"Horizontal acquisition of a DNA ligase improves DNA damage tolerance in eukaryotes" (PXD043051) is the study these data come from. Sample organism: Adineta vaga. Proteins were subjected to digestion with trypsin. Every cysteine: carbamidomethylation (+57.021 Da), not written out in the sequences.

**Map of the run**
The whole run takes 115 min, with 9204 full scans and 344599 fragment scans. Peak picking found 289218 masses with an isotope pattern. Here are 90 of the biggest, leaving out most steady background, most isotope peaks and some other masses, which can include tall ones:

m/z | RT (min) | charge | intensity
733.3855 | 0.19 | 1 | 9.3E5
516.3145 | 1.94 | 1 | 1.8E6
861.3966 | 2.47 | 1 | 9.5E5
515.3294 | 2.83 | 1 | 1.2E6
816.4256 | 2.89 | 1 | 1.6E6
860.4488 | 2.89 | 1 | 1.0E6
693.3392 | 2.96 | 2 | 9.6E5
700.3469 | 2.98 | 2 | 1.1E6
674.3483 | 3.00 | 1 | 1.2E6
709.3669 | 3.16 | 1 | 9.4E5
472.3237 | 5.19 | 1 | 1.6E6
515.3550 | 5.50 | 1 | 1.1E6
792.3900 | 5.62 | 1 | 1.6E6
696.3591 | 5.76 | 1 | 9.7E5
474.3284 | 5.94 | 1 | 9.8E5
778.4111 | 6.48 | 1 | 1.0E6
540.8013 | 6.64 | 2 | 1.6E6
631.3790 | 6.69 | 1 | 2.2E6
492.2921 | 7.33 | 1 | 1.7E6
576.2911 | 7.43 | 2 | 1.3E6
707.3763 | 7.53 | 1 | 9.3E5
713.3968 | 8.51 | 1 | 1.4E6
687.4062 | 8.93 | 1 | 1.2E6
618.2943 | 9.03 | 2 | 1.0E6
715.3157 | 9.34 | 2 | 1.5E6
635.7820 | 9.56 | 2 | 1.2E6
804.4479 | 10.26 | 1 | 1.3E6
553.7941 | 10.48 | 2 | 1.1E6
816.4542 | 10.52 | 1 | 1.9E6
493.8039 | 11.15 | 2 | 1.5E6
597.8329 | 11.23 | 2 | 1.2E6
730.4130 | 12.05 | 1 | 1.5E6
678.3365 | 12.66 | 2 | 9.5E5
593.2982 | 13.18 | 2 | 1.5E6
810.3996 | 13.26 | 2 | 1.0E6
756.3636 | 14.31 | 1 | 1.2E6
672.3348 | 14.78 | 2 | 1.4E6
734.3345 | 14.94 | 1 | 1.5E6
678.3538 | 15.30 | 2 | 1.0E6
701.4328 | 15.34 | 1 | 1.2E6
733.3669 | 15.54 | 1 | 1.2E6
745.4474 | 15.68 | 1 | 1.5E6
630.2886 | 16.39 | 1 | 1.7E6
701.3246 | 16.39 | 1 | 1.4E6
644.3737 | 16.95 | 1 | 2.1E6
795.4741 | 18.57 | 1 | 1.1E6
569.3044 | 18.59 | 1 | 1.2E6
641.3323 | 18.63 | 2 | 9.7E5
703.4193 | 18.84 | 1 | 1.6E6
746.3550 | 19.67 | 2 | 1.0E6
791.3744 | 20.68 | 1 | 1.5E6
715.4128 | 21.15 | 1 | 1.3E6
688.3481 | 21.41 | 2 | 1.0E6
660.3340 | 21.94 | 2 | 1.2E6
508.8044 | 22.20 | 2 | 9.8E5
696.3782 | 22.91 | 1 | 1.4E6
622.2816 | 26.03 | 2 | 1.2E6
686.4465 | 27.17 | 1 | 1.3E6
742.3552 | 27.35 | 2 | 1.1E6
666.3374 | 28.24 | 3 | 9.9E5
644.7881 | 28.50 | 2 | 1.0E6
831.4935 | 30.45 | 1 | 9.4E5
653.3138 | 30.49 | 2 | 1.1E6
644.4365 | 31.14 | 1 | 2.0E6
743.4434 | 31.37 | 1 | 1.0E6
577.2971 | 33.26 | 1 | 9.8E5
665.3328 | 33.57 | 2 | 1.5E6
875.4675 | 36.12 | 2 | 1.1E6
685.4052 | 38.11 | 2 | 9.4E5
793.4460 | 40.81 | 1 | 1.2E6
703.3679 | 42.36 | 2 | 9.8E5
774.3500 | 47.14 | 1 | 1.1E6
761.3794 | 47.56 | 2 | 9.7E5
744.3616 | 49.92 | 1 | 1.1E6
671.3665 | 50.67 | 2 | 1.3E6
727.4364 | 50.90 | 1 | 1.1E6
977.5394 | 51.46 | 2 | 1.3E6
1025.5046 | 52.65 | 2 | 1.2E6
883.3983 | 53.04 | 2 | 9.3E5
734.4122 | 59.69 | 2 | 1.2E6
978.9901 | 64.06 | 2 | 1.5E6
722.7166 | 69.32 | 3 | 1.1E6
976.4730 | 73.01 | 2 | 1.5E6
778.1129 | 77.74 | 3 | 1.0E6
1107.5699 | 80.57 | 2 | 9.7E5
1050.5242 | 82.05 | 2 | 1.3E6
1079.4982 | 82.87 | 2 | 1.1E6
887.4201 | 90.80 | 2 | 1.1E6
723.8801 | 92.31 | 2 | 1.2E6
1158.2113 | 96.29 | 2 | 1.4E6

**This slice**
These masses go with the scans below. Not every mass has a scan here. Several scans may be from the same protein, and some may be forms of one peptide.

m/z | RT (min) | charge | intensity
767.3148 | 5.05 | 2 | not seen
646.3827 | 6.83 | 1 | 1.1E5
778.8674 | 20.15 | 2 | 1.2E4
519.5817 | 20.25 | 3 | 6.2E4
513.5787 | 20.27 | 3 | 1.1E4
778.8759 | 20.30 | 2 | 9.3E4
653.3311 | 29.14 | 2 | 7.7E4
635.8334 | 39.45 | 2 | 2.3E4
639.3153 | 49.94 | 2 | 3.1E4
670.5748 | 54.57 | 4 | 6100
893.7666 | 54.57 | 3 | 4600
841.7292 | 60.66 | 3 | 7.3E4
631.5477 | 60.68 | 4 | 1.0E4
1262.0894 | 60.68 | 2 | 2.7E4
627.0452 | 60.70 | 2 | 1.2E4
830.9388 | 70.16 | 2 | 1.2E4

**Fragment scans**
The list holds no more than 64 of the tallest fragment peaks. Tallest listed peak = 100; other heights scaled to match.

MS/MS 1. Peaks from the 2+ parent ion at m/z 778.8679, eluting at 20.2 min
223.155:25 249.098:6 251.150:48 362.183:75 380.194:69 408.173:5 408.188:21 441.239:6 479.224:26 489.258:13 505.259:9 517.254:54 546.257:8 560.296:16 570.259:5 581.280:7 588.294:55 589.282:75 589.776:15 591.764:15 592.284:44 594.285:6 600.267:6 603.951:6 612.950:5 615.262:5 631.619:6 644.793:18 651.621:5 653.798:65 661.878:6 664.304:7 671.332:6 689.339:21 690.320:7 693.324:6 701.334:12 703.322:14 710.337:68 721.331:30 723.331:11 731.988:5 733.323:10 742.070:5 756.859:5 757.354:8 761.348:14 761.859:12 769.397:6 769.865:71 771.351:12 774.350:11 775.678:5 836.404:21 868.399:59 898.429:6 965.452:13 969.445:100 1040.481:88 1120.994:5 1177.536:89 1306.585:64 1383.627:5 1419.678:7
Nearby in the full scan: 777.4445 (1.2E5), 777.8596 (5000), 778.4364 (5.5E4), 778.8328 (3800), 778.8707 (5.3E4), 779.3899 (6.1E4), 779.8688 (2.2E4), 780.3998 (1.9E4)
Labelled peaks:
| m/z | ion |
|---|---|
| 505.259 | y5 |
| 592.284 | y6 |
| 721.331 | y7 |
| 868.399 | y8 |
| 969.445 | y9 |
| 1040.481 | y10 |
| 1177.536 | y11 |
| 589.282 | y11++ |
| 1306.585 | y12 |
| 653.798 | y12++ |
| 1419.678 | y13 |
| 710.337 | y13++ |
| 251.150 | b2 |
| 380.194 | b3 |
| 517.254 | b4 |
| 588.294 | b5 |
| 689.339 | b6 |
| 836.404 | b7 |
| 965.452 | b8 |
| 703.322 | y7-H2O |
| 644.793 | y12-H2O++ |
| 701.334 | y13-H2O++ |
| 362.183 | b3-H2O |
| 671.332 | b6-H2O |
| 546.257 | b10-H2O++ |
| 223.155 | a2 |
| 489.258 | a4 |
| 560.296 | a5 |
| 769.865 | prec-H2O++ |
Proposed sequence: HLEHATFESGMAAR, probability 0.99
Protein: Catalase (EDS130_LOCUS14906, A0A814GUE2, Adineta ricciae)

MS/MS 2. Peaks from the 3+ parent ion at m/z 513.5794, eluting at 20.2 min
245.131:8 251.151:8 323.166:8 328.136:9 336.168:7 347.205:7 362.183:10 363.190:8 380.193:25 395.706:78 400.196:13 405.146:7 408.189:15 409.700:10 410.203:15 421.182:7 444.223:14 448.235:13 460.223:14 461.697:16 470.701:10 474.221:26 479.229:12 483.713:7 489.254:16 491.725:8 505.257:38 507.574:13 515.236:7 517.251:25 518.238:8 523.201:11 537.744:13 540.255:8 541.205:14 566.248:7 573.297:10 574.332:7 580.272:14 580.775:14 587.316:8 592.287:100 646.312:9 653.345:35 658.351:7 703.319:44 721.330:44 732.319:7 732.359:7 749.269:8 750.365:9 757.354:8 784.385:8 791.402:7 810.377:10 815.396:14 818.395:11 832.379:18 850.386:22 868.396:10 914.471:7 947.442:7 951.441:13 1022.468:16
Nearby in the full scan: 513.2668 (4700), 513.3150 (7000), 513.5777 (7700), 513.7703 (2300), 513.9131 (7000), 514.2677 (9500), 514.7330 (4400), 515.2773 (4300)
Relative to scan 1, this peptide measures about 18.00 Da lighter. Recurring here: scan 1's b2, b3, b4, y5, y6, y7 and y8. Shifted by that mass, divided by the ion's charge: that scan's b7 to 818.395, b8 to 947.442, y9 to 951.441, y10 to 1022.468, y11++ to 580.272.
Labelled peaks:
| m/z | ion |
|---|---|
| 448.235 | y4 |
| 505.257 | y5 |
| 592.287 | y6 |
| 721.330 | y7 |
| 868.396 | y8 |
| 951.441 | y9 |
| 1022.468 | y10 |
| 580.272 | y11++ |
| 251.151 | b2 |
| 380.193 | b3 |
| 517.251 | b4 |
| 336.168 | b6++ |
| 818.395 | b7 |
| 409.700 | b7++ |
| 947.442 | b8 |
| 474.221 | b8++ |
| 703.319 | y7-H2O |
| 850.386 | y8-H2O |
| 362.183 | b3-H2O |
| 489.254 | a4 |
| 507.574 | prec-H2O+++ |
| 405.146 | int(ESGM) |
| 421.182 | int(EHAT[Dehydrated]) |
| 580.775 | y11++ isotope |
Proposed sequence: HLEHAT[Dehydrated]FESGMAAR, probability 0.90
Protein: Catalase (EDS130_LOCUS14906, A0A814GUE2, Adineta ricciae)

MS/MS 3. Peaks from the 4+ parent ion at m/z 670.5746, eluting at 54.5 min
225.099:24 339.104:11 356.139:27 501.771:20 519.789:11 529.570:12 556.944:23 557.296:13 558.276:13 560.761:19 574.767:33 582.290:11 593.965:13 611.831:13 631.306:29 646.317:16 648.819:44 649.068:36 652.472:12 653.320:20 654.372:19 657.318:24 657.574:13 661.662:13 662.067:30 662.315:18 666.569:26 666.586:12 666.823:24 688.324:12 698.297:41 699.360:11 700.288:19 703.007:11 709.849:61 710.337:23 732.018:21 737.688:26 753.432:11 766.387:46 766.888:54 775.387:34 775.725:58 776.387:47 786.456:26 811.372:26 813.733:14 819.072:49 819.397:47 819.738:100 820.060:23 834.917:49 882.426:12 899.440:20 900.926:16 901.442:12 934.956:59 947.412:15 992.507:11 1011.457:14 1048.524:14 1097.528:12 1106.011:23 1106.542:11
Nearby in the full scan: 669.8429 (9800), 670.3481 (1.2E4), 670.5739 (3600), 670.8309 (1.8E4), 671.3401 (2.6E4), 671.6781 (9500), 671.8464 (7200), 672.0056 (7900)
Labelled peaks:
| m/z | ion |
|---|---|
| 786.456 | y6 |
| 501.771 | y8++ |
| 709.849 | y11++ |
| 766.387 | y12++ |
| 834.917 | y13++ |
| 556.944 | y13+++ |
| 899.440 | y14++ |
| 934.956 | y15++ |
| 1048.524 | y17++ |
| 699.360 | y17+++ |
| 1106.011 | y18++ |
| 737.688 | y18+++ |
| 775.387 | y19+++ |
| 356.139 | b3 |
| 698.297 | b6 |
| 811.372 | b7 |
| 882.426 | b8 |
| 1011.457 | b9 |
| 574.767 | b10++ |
| 631.306 | b11++ |
| 947.412 | b16++ |
| 1097.528 | y18-NH3++ |
| 766.888 | y12++ isotope |
| 775.725 | y19+++ isotope |
Proposed sequence: AHM[Oxidation]IDNIAEHLQQCTDQDIVRR, probability 0.95
Protein: Catalase (EDS130_LOCUS14906, A0A814GUE2, Adineta ricciae)

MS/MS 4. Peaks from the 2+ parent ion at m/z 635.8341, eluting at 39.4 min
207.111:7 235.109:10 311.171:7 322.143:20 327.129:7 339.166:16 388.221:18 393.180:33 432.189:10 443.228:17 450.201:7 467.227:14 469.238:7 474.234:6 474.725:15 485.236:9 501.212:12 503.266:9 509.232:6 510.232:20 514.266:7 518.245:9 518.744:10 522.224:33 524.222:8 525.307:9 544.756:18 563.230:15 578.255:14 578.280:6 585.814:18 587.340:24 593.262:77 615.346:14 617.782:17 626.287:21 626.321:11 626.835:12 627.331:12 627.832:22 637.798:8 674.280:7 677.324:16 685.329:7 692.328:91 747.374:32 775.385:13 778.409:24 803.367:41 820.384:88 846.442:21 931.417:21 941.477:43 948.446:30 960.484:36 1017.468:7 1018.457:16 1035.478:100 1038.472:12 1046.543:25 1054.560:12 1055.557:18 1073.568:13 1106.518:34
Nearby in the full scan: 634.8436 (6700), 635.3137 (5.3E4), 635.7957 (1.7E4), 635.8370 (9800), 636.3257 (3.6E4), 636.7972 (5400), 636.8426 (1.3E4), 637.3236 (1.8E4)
Labelled peaks: nothing assigned
Proposed sequence: none found

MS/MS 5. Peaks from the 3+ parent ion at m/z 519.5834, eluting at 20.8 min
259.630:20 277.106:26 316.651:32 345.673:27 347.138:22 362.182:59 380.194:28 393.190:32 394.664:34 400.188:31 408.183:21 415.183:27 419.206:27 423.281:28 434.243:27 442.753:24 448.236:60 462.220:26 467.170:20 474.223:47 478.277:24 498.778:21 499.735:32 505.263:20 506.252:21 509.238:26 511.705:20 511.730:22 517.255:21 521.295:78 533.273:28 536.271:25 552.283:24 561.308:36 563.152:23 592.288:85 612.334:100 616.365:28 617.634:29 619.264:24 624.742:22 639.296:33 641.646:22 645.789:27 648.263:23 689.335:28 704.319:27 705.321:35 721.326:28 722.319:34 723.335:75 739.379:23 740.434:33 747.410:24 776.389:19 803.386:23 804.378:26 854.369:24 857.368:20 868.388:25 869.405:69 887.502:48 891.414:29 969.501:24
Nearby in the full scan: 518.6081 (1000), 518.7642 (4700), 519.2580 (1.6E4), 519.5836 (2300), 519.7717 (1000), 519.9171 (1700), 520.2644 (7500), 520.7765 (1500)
Same neutral mass as scan 1, in a different charge state. Shared peaks include that scan's b3, b4, b6, y5, y6, y7 and y8.
Labelled peaks:
| m/z | ion |
|---|---|
| 448.236 | y4 |
| 505.263 | y5 |
| 592.288 | y6 |
| 721.326 | y7 |
| 868.388 | y8 |
| 380.194 | b3 |
| 517.255 | b4 |
| 689.335 | b6 |
| 511.730 | y10-H2O++ |
| 362.182 | b3-H2O |
| 474.223 | b8-H2O++ |
| 347.138 | int(SGMA) |
Proposed sequence: HLEHATFESGMAAR, probability 0.99
Protein: Catalase (EDS130_LOCUS14906, A0A814GUE2, Adineta ricciae)

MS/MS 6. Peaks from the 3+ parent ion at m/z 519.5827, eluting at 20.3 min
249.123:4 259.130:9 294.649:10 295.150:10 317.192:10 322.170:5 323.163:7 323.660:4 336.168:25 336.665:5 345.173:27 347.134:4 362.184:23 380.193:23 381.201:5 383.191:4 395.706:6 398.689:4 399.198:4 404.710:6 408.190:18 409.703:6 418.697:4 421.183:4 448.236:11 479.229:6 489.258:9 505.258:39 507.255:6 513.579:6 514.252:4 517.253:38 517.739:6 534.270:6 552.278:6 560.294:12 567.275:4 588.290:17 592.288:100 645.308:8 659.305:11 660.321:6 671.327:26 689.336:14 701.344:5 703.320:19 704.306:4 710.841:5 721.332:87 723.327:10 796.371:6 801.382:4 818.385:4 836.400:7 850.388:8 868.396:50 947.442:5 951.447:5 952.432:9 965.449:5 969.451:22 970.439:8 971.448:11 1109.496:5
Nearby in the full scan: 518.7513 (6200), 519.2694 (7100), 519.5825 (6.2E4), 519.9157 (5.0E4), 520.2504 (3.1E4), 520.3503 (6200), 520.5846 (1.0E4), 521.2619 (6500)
Same precursor as scan 5. Recurring here: that scan's b3, b4, b6, y4, y5, y6, y7 and y8.
Labelled peaks:
| m/z | ion |
|---|---|
| 317.192 | y3 |
| 448.236 | y4 |
| 505.258 | y5 |
| 592.288 | y6 |
| 721.332 | y7 |
| 868.396 | y8 |
| 969.451 | y9 |
| 380.193 | b3 |
| 517.253 | b4 |
| 259.130 | b4++ |
| 588.290 | b5 |
| 294.649 | b5++ |
| 689.336 | b6 |
| 345.173 | b6++ |
| 836.400 | b7 |
| 965.449 | b8 |
| 1109.496 | b10 |
| 703.320 | y7-H2O |
| 704.306 | y7-NH3 |
| 850.388 | y8-H2O |
| 951.447 | y9-H2O |
| 952.432 | y9-NH3 |
| 701.344 | y13-H2O++ |
| 362.184 | b3-H2O |
| 671.327 | b6-H2O |
| 336.168 | b6-H2O++ |
| 818.385 | b7-H2O |
| 409.703 | b7-H2O++ |
| 947.442 | b8-H2O |
| 517.739 | b9-H2O++ |
| 489.258 | a4 |
| 560.294 | a5 |
| 513.579 | prec-H2O+++ |
| 249.123 | int(TF) |
Proposed sequence: HLEHATFESGMAAR, probability 0.99
Protein: Catalase (EDS130_LOCUS14906, A0A814GUE2, Adineta ricciae)

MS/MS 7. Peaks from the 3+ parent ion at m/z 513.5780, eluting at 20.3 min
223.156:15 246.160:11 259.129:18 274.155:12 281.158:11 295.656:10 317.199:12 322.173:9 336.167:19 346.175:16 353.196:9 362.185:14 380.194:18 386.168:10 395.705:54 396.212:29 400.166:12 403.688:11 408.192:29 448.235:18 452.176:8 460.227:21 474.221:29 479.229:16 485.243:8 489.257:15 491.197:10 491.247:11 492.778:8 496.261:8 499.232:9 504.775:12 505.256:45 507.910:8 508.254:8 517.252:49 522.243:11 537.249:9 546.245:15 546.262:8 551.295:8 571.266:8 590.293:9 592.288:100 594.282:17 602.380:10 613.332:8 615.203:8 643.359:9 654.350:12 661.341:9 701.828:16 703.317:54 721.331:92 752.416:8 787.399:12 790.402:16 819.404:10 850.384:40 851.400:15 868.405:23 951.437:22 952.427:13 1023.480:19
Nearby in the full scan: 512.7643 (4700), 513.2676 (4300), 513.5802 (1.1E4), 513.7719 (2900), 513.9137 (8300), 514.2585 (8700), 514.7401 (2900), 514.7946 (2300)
Labelled peaks: nothing assigned
Proposed sequence: no reliable match

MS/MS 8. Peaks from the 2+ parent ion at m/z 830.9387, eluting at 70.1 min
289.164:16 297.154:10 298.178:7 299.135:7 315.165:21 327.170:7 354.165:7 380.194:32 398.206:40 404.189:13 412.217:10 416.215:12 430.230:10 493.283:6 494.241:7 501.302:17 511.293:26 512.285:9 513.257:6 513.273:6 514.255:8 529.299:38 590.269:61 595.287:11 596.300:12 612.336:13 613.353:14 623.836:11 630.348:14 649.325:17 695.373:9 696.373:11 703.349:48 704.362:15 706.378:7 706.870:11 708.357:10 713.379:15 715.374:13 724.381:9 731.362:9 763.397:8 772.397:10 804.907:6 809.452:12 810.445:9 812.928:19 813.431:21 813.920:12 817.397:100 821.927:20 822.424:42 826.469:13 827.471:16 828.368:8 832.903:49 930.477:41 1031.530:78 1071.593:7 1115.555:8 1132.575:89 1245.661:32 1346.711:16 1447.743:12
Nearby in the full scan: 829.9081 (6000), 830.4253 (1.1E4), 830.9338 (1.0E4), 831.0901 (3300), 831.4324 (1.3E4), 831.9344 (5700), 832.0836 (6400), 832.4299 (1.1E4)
Labelled peaks:
| m/z | ion |
|---|---|
| 289.164 | y2 |
| 817.397 | y6 |
| 930.477 | y7 |
| 1031.530 | y8 |
| 1132.575 | y9 |
| 1245.661 | y10 |
| 1346.711 | y11 |
| 724.381 | y12++ |
| 315.165 | b3 |
| 416.215 | b4 |
| 529.299 | b5 |
| 630.348 | b6 |
| 1115.555 | y9-NH3 |
| 715.374 | y12-H2O++ |
| 772.397 | y13-H2O++ |
| 297.154 | b3-H2O |
| 398.206 | b4-H2O |
| 511.293 | b5-H2O |
| 612.336 | b6-H2O |
| 713.379 | b7-H2O |
| 826.469 | b8-H2O |
| 501.302 | a5 |
| 821.927 | prec-H2O++ |
| 822.424 | prec-NH3++ |
| 430.230 | int(NTTL) |
Proposed sequence: VNTTLTTLYLDHNR, probability 0.98
Protein: F-box domain-containing protein (EDS130_LOCUS34588, A0A815JCC1, Adineta ricciae)

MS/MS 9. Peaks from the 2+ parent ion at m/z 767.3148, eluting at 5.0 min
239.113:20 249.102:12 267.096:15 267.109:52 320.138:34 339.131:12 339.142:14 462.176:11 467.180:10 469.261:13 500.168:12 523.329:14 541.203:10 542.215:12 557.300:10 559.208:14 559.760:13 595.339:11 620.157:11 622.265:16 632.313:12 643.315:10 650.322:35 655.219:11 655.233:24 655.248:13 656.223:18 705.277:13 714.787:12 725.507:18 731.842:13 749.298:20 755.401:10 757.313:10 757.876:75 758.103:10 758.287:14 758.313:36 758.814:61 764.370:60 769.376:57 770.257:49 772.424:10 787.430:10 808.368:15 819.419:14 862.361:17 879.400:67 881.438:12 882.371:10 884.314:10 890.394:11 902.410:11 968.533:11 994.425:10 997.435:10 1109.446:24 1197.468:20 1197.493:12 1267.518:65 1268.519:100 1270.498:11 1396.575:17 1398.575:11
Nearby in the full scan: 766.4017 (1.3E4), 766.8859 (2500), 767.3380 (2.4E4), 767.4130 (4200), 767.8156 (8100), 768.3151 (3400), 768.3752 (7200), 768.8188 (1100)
Labelled peaks:
| m/z | ion |
|---|---|
| 650.322 | y5 |
| 764.370 | y6 |
| 879.400 | y7 |
| 994.425 | y8 |
| 1109.446 | y9 |
| 1267.518 | y11 |
| 1396.575 | y12 |
| 267.109 | b2 |
| 655.233 | b6 |
| 770.257 | b7 |
| 884.314 | b8 |
| 632.313 | y5-H2O |
| 862.361 | y7-NH3 |
| 249.102 | b2-H2O |
| 320.138 | b3-H2O |
| 239.113 | a2 |
| 758.313 | prec-H2O++ |
| 758.814 | prec-NH3++ |
| 1268.519 | y11 isotope |
Proposed sequence: HEASDDDNYSQPR, probability 0.99
Protein: Catalase (EDS130_LOCUS14906, A0A814GUE2, Adineta ricciae)

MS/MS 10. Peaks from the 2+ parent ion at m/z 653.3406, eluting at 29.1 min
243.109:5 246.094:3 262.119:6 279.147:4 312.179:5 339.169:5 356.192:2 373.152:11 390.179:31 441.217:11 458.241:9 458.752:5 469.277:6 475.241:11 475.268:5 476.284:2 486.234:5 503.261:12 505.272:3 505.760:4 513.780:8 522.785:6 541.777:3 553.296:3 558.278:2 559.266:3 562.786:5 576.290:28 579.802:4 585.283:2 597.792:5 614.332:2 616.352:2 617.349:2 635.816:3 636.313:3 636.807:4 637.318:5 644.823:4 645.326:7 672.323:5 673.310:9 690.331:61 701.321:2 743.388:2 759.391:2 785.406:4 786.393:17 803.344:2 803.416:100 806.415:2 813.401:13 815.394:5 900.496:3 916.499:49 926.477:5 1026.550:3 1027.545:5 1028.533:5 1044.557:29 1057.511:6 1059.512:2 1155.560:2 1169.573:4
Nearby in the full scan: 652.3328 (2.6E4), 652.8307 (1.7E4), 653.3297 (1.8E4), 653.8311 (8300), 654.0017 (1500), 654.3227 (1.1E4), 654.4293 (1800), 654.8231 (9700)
Labelled peaks:
| m/z | ion |
|---|---|
| 312.179 | y2 |
| 475.241 | y3 |
| 576.290 | y4 |
| 690.331 | y5 |
| 803.416 | y6 |
| 916.499 | y7 |
| 458.752 | y7++ |
| 1044.557 | y8 |
| 522.785 | y8++ |
| 579.802 | y9++ |
| 262.119 | b2 |
| 390.179 | b3 |
| 503.261 | b4 |
| 616.352 | b5 |
| 558.278 | y4-H2O |
| 559.266 | y4-NH3 |
| 672.323 | y5-H2O |
| 673.310 | y5-NH3 |
| 785.406 | y6-H2O |
| 786.393 | y6-NH3 |
| 1026.550 | y8-H2O |
| 1027.545 | y8-NH3 |
| 513.780 | y8-H2O++ |
| 373.152 | b3-NH3 |
| 486.234 | b4-NH3 |
| 475.268 | a4 |
| 644.823 | prec-NH3++ |
| 243.109 | int(NQ) |
| 356.192 | int(NQI) |
| 469.277 | int(NQIL) |
Proposed sequence: FNQILNTYHR, probability 0.99
Protein: F-box domain-containing protein (EDS130_LOCUS34588, A0A815JCC1, Adineta ricciae)

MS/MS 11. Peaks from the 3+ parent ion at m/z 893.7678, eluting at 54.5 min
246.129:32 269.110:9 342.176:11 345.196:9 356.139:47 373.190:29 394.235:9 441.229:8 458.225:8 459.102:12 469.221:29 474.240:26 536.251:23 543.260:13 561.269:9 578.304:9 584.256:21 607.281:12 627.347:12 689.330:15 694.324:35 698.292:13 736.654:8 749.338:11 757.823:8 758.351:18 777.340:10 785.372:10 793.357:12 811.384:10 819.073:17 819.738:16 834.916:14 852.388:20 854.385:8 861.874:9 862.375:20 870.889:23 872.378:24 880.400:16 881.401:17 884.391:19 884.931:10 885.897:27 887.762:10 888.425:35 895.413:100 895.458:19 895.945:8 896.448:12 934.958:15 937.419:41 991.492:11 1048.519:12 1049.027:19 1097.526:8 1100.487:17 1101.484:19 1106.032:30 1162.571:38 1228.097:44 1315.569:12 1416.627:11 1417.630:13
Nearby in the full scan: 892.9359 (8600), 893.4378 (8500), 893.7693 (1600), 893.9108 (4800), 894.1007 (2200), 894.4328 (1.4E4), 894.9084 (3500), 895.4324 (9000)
Same neutral mass as scan 3, at another charge and at about the same time. The peaks in common include that scan's b3, b6, b7, y13++, y15++, y17++ and y18++.
Labelled peaks:
| m/z | ion |
|---|---|
| 1162.571 | y9 |
| 834.916 | y13++ |
| 934.958 | y15++ |
| 991.492 | y16++ |
| 1048.519 | y17++ |
| 1106.032 | y18++ |
| 356.139 | b3 |
| 469.221 | b4 |
| 584.256 | b5 |
| 698.292 | b6 |
| 811.384 | b7 |
| 1097.526 | y18-NH3++ |
| 793.357 | b7-H2O |
| 881.401 | b15-NH3++ |
| 441.229 | a4 |
| 887.762 | prec-H2O+++ |
| 1049.027 | y17++ isotope |
Proposed sequence: AHM[Oxidation]IDNIAEHLQQCTDQDIVRR, probability 0.85; else another sequence or form, probability 0.15
Protein: Catalase (EDS130_LOCUS14906, A0A814GUE2, Adineta ricciae)

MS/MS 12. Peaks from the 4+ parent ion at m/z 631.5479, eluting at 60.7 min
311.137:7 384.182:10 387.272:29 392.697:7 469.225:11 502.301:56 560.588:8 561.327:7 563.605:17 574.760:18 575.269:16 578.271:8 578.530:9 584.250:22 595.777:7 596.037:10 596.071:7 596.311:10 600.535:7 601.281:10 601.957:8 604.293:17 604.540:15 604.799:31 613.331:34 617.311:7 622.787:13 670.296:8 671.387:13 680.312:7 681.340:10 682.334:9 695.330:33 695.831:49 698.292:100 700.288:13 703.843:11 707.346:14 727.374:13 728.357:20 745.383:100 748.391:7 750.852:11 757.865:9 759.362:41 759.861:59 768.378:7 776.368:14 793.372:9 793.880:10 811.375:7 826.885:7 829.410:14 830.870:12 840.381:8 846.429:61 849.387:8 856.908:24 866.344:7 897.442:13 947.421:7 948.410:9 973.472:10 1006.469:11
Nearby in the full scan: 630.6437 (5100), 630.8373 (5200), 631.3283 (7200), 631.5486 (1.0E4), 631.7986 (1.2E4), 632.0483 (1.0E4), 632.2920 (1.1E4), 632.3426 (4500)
Against scan 3, the neutral mass is about 156.11 Da lighter. Shared peaks include that scan's b6, b7, b10++ and b16++. Moved by the same mass, divided by the ion's charge: that scan's y15++ to 856.908 (y14++ here).
Labelled peaks:
| m/z | ion |
|---|---|
| 387.272 | y3 |
| 502.301 | y4 |
| 745.383 | y6 |
| 846.429 | y7 |
| 1006.469 | y8 |
| 856.908 | y14++ |
| 469.225 | b4 |
| 584.250 | b5 |
| 698.292 | b6 |
| 811.375 | b7 |
| 574.760 | b10++ |
| 695.330 | b12++ |
| 759.362 | b13++ |
| 947.421 | b16++ |
| 613.331 | y5-NH3 |
| 727.374 | y6-H2O |
| 728.357 | y6-NH3 |
| 829.410 | y7-NH3 |
| 793.372 | b7-H2O |
| 622.787 | b11-NH3++ |
| 750.852 | b13-NH3++ |
| 830.870 | b14-NH3++ |
| 670.296 | a6 |
| 695.831 | b12++ isotope |
| 759.861 | b13++ isotope |
Proposed sequence: AHM[Oxidation]IDNIAEHLQQCTDQDIVR, probability 0.99
Protein: Catalase (EDS130_LOCUS14906, A0A814GUE2, Adineta ricciae)

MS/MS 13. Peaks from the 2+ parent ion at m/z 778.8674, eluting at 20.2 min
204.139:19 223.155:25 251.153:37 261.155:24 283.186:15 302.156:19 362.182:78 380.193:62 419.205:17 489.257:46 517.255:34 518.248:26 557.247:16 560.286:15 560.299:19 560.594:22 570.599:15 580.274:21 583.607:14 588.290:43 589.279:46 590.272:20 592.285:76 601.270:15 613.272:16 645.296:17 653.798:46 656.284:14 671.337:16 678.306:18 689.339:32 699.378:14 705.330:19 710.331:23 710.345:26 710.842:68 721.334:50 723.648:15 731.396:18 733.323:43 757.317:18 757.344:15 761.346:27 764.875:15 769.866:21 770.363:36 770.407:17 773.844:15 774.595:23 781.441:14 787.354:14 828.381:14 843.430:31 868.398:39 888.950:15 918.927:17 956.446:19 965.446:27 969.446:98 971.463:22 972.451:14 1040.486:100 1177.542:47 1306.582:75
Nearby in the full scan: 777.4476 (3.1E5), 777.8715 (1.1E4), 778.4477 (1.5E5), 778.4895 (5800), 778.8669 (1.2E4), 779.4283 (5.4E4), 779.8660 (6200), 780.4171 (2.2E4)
Same precursor as scan 1 and at about the same time. Shared peaks include that scan's y8, y9, y10, y11, y11++, y12, y12++ and y13++.
Labelled peaks:
| m/z | ion |
|---|---|
| 592.285 | y6 |
| 721.334 | y7 |
| 868.398 | y8 |
| 969.446 | y9 |
| 1040.486 | y10 |
| 1177.542 | y11 |
| 589.279 | y11++ |
| 1306.582 | y12 |
| 653.798 | y12++ |
| 710.331 | y13++ |
| 251.153 | b2 |
| 380.193 | b3 |
| 517.255 | b4 |
| 588.290 | b5 |
| 689.339 | b6 |
| 965.446 | b8 |
| 656.284 | b12++ |
| 580.274 | y11-H2O++ |
| 362.182 | b3-H2O |
| 671.337 | b6-H2O |
| 223.155 | a2 |
| 489.257 | a4 |
| 769.866 | prec-H2O++ |
| 770.363 | prec-NH3++ |
Proposed sequence: HLEHATFESGMAAR, probability 0.99
Protein: Catalase (EDS130_LOCUS14906, A0A814GUE2, Adineta ricciae)

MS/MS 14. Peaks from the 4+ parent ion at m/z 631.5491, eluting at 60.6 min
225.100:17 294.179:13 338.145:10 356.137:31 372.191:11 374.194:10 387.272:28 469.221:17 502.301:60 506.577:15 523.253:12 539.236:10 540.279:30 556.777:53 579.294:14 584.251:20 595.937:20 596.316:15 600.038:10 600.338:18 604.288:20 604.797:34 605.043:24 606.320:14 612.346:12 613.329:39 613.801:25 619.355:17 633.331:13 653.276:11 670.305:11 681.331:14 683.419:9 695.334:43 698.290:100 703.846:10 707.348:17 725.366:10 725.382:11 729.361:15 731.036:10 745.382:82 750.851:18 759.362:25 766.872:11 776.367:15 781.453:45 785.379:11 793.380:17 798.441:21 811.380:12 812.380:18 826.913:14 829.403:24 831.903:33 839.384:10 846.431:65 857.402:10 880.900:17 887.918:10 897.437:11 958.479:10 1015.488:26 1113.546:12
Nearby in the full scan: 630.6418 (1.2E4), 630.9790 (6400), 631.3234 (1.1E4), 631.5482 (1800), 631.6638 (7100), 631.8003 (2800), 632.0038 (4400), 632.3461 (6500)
Same precursor as scan 12 and at about the same time. Shared peaks include that scan's b6, b7, b12++, b13++, y3, y4, y6 and y7.
Labelled peaks:
| m/z | ion |
|---|---|
| 387.272 | y3 |
| 502.301 | y4 |
| 745.382 | y6 |
| 846.431 | y7 |
| 356.137 | b3 |
| 469.221 | b4 |
| 584.251 | b5 |
| 698.290 | b6 |
| 811.380 | b7 |
| 695.334 | b12++ |
| 759.362 | b13++ |
| 506.577 | b13+++ |
| 839.384 | b14++ |
| 612.346 | y5-H2O |
| 613.329 | y5-NH3 |
| 829.403 | y7-NH3 |
| 812.380 | y13-H2O++ |
| 793.380 | b7-H2O |
| 750.851 | b13-NH3++ |
| 880.900 | b15-H2O++ |
| 338.145 | int(AEH) |
Proposed sequence: AHM[Oxidation]IDNIAEHLQQCTDQDIVR, probability 0.98
Protein: Catalase (EDS130_LOCUS14906, A0A814GUE2, Adineta ricciae)

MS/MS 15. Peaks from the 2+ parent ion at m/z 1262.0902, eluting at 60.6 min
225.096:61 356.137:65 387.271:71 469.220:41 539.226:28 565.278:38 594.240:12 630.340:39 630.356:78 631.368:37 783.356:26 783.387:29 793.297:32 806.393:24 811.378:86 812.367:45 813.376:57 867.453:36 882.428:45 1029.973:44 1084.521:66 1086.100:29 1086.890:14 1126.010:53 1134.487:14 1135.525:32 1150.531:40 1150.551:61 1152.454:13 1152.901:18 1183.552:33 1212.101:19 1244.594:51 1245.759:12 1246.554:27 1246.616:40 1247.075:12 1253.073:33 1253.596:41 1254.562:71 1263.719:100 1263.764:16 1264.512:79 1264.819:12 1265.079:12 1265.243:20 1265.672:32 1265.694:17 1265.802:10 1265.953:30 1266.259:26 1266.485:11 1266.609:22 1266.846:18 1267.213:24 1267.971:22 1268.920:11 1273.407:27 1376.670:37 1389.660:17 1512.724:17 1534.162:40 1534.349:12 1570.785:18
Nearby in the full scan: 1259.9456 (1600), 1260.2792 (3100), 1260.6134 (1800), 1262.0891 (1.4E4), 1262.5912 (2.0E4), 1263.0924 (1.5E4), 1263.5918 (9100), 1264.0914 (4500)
Same neutral mass as scan 14, in a different charge state and at about the same time. The peaks in common include that scan's b3, b4, b7 and y3.
Labelled peaks:
| m/z | ion |
|---|---|
| 387.271 | y3 |
| 630.356 | y5 |
| 1512.724 | y12 |
| 1084.521 | y18++ |
| 356.137 | b3 |
| 469.220 | b4 |
| 811.378 | b7 |
| 1389.660 | b12 |
| 1253.073 | prec-H2O++ |
Proposed sequence: AHM[Oxidation]IDNIAEHLQQCTDQDIVR, probability 0.85; else AH[Oxidation]MIDNIAEHLQQCTDQDIVR, probability 0.05
The peaks do not settle the modification site.
Protein: Catalase (EDS130_LOCUS14906, A0A814GUE2, Adineta ricciae)

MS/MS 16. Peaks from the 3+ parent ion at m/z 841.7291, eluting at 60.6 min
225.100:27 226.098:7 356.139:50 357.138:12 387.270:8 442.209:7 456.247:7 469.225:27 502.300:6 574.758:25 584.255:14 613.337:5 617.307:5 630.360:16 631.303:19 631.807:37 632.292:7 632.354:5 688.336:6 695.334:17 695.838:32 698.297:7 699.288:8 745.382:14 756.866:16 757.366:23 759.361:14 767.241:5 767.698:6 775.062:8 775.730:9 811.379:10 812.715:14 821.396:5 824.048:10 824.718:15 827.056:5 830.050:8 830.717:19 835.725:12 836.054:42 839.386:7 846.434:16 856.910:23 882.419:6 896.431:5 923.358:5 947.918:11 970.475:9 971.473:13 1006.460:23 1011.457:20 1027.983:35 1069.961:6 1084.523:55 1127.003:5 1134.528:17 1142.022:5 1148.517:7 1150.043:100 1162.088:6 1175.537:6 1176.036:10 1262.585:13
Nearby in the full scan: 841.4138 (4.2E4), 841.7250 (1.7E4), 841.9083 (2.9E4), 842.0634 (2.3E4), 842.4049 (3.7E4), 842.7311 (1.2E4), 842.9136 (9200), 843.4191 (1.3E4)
Same neutral mass as scan 15, at another charge and at about the same time. Recurring here: that scan's b3, b4, b7, y3, y5 and y18++.
Labelled peaks:
| m/z | ion |
|---|---|
| 387.270 | y3 |
| 502.300 | y4 |
| 630.360 | y5 |
| 745.382 | y6 |
| 846.434 | y7 |
| 1006.460 | y8 |
| 1134.528 | y9 |
| 1262.585 | y10 |
| 688.336 | y11++ |
| 756.866 | y12++ |
| 821.396 | y13++ |
| 856.910 | y14++ |
| 970.475 | y16++ |
| 1027.983 | y17++ |
| 1084.523 | y18++ |
| 356.139 | b3 |
| 469.225 | b4 |
| 584.255 | b5 |
| 698.297 | b6 |
| 811.379 | b7 |
| 882.419 | b8 |
| 1011.457 | b9 |
| 1148.517 | b10 |
| 574.758 | b10++ |
| 631.303 | b11++ |
| 695.334 | b12++ |
| 759.361 | b13++ |
| 839.386 | b14++ |
| 613.337 | y5-NH3 |
| 835.725 | prec-H2O+++ |
| 836.054 | prec-NH3+++ |
| 456.247 | int(IDNI) |
| 757.366 | y12++ isotope |
Proposed sequence: AHM[Oxidation]IDNIAEHLQQCTDQDIVR, probability 0.60; else AH[Oxidation]MIDNIAEHLQQCTDQDIVR, probability 0.40
The peaks do not settle the modification site.
Protein: Catalase (EDS130_LOCUS14906, A0A814GUE2, Adineta ricciae)

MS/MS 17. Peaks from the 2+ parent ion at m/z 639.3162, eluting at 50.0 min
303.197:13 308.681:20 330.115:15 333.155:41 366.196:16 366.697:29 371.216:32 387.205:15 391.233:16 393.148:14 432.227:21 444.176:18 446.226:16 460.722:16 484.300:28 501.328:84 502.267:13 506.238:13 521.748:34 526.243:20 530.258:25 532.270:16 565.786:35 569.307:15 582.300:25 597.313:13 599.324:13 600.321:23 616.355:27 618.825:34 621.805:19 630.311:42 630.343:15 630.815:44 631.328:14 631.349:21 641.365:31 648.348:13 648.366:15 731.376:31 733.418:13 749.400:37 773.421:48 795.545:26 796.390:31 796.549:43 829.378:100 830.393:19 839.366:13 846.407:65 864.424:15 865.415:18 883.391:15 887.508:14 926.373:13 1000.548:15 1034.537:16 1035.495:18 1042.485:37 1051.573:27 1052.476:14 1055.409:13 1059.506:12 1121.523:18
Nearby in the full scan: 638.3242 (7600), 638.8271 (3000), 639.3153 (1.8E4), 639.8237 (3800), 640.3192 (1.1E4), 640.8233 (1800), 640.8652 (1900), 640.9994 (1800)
Labelled peaks:
| m/z | ion |
|---|---|
| 501.328 | y4 |
| 616.355 | y5 |
| 308.681 | y5++ |
| 731.376 | y6 |
| 366.196 | y6++ |
| 846.407 | y7 |
| 1059.506 | y9 |
| 530.258 | y9++ |
| 565.786 | y10++ |
| 333.155 | b3 |
| 432.227 | b4 |
| 371.216 | y3-NH3 |
| 484.300 | y4-NH3 |
| 599.324 | y5-NH3 |
| 829.378 | y7-NH3 |
| 1042.485 | y9-NH3 |
| 521.748 | y9-NH3++ |
| 630.311 | prec-H2O++ |
| 444.176 | int(NVDD) |
| 630.815 | prec-H2O++ isotope |
Proposed sequence: FANVDDDLGRR, probability 0.99
Protein: Catalase (EDS130_LOCUS14906, A0A814GUE2, Adineta ricciae)

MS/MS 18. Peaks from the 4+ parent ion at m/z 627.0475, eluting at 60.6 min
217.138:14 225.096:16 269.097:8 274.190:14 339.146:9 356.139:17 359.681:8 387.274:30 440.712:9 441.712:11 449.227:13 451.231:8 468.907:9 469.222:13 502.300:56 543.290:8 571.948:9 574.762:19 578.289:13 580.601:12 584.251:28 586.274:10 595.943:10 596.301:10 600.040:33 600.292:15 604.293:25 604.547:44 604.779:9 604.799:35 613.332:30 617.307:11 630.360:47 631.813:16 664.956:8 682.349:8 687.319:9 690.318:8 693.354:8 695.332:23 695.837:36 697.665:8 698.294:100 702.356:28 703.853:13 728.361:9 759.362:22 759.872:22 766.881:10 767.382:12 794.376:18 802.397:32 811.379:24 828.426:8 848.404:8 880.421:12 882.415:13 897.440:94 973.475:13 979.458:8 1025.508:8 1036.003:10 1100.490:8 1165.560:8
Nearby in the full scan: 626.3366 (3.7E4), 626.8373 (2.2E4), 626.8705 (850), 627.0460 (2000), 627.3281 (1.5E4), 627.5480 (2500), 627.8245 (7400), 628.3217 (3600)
Relative to scan 12, the neutral mass is about 18.00 Da lighter. The peaks in common include scan 12's b5, b6, b7, b10++, b12++, b13++, y3 and y4. Moved by the same mass: scan 12's y7 to 828.426.
Labelled peaks:
| m/z | ion |
|---|---|
| 274.190 | y2 |
| 387.274 | y3 |
| 502.300 | y4 |
| 630.360 | y5 |
| 828.426 | y7 |
| 225.096 | b2 |
| 356.139 | b3 |
| 469.222 | b4 |
| 584.251 | b5 |
| 698.294 | b6 |
| 811.379 | b7 |
| 882.415 | b8 |
| 441.712 | b8++ |
| 574.762 | b10++ |
| 695.332 | b12++ |
| 759.362 | b13++ |
| 613.332 | y5-NH3 |
| 728.361 | y6-NH3 |
| 451.231 | int(IAEH) |
| 695.837 | b12++ isotope |
Proposed sequence: AH[Oxidation]MIDNIAEHLQQCT[Dehydrated]DQDIVR, probability 0.65; else AHM[Oxidation]IDNIAEHLQQCT[Dehydrated]DQDIVR, probability 0.20; else another sequence or form, probability 0.15
The peaks do not settle the modification site.
Protein: Catalase (EDS130_LOCUS14906, A0A814GUE2, Adineta ricciae)

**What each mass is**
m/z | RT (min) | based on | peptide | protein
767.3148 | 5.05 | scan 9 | HEASDDDNYSQPR | Catalase (A0A814GUE2)
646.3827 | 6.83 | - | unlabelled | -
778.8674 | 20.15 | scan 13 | HLEHATFESGMAAR | Catalase (A0A814GUE2)
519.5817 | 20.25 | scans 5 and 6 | HLEHATFESGMAAR | Catalase (A0A814GUE2)
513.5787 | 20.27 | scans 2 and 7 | HLEHAT[Dehydrated]FESGMAAR | Catalase (A0A814GUE2)
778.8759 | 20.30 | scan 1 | HLEHATFESGMAAR | Catalase (A0A814GUE2)
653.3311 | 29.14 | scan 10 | FNQILNTYHR | F-box domain-containing protein (A0A815JCC1)
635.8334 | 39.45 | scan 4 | unlabelled | -
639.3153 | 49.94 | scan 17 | FANVDDDLGRR | Catalase (A0A814GUE2)
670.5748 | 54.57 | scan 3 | AHM[Oxidation]IDNIAEHLQQCTDQDIVRR | Catalase (A0A814GUE2)
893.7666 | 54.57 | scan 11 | AHM[Oxidation]IDNIAEHLQQCTDQDIVRR | Catalase (A0A814GUE2)
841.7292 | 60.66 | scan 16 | AHM[Oxidation]IDNIAEHLQQCTDQDIVR (site uncertain) | Catalase (A0A814GUE2)
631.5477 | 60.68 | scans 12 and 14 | AHM[Oxidation]IDNIAEHLQQCTDQDIVR | Catalase (A0A814GUE2)
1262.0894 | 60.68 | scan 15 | AHM[Oxidation]IDNIAEHLQQCTDQDIVR (site uncertain) | Catalase (A0A814GUE2)
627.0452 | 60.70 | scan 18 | AH[Oxidation]MIDNIAEHLQQCT[Dehydrated]DQDIVR (site uncertain) | Catalase (A0A814GUE2)
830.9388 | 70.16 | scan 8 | VNTTLTTLYLDHNR | F-box domain-containing protein (A0A815JCC1)

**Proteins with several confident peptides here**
- Scans 1, 2, 3, 5, 6, 9, 11, 12, 13, 14, 15, 16, 17 and 18: 5 peptides of Catalase (EDS130_LOCUS14906, A0A814GUE2, Adineta ricciae). These scans cover residues 438-464, 477-498 and 503-513 of its 536 residues.
- Scans 8 and 10: 2 peptides of F-box domain-containing protein (EDS130_LOCUS34588, A0A815JCC1, Adineta ricciae). These scans cover residues 35-44 and 408-421 of its 532 residues.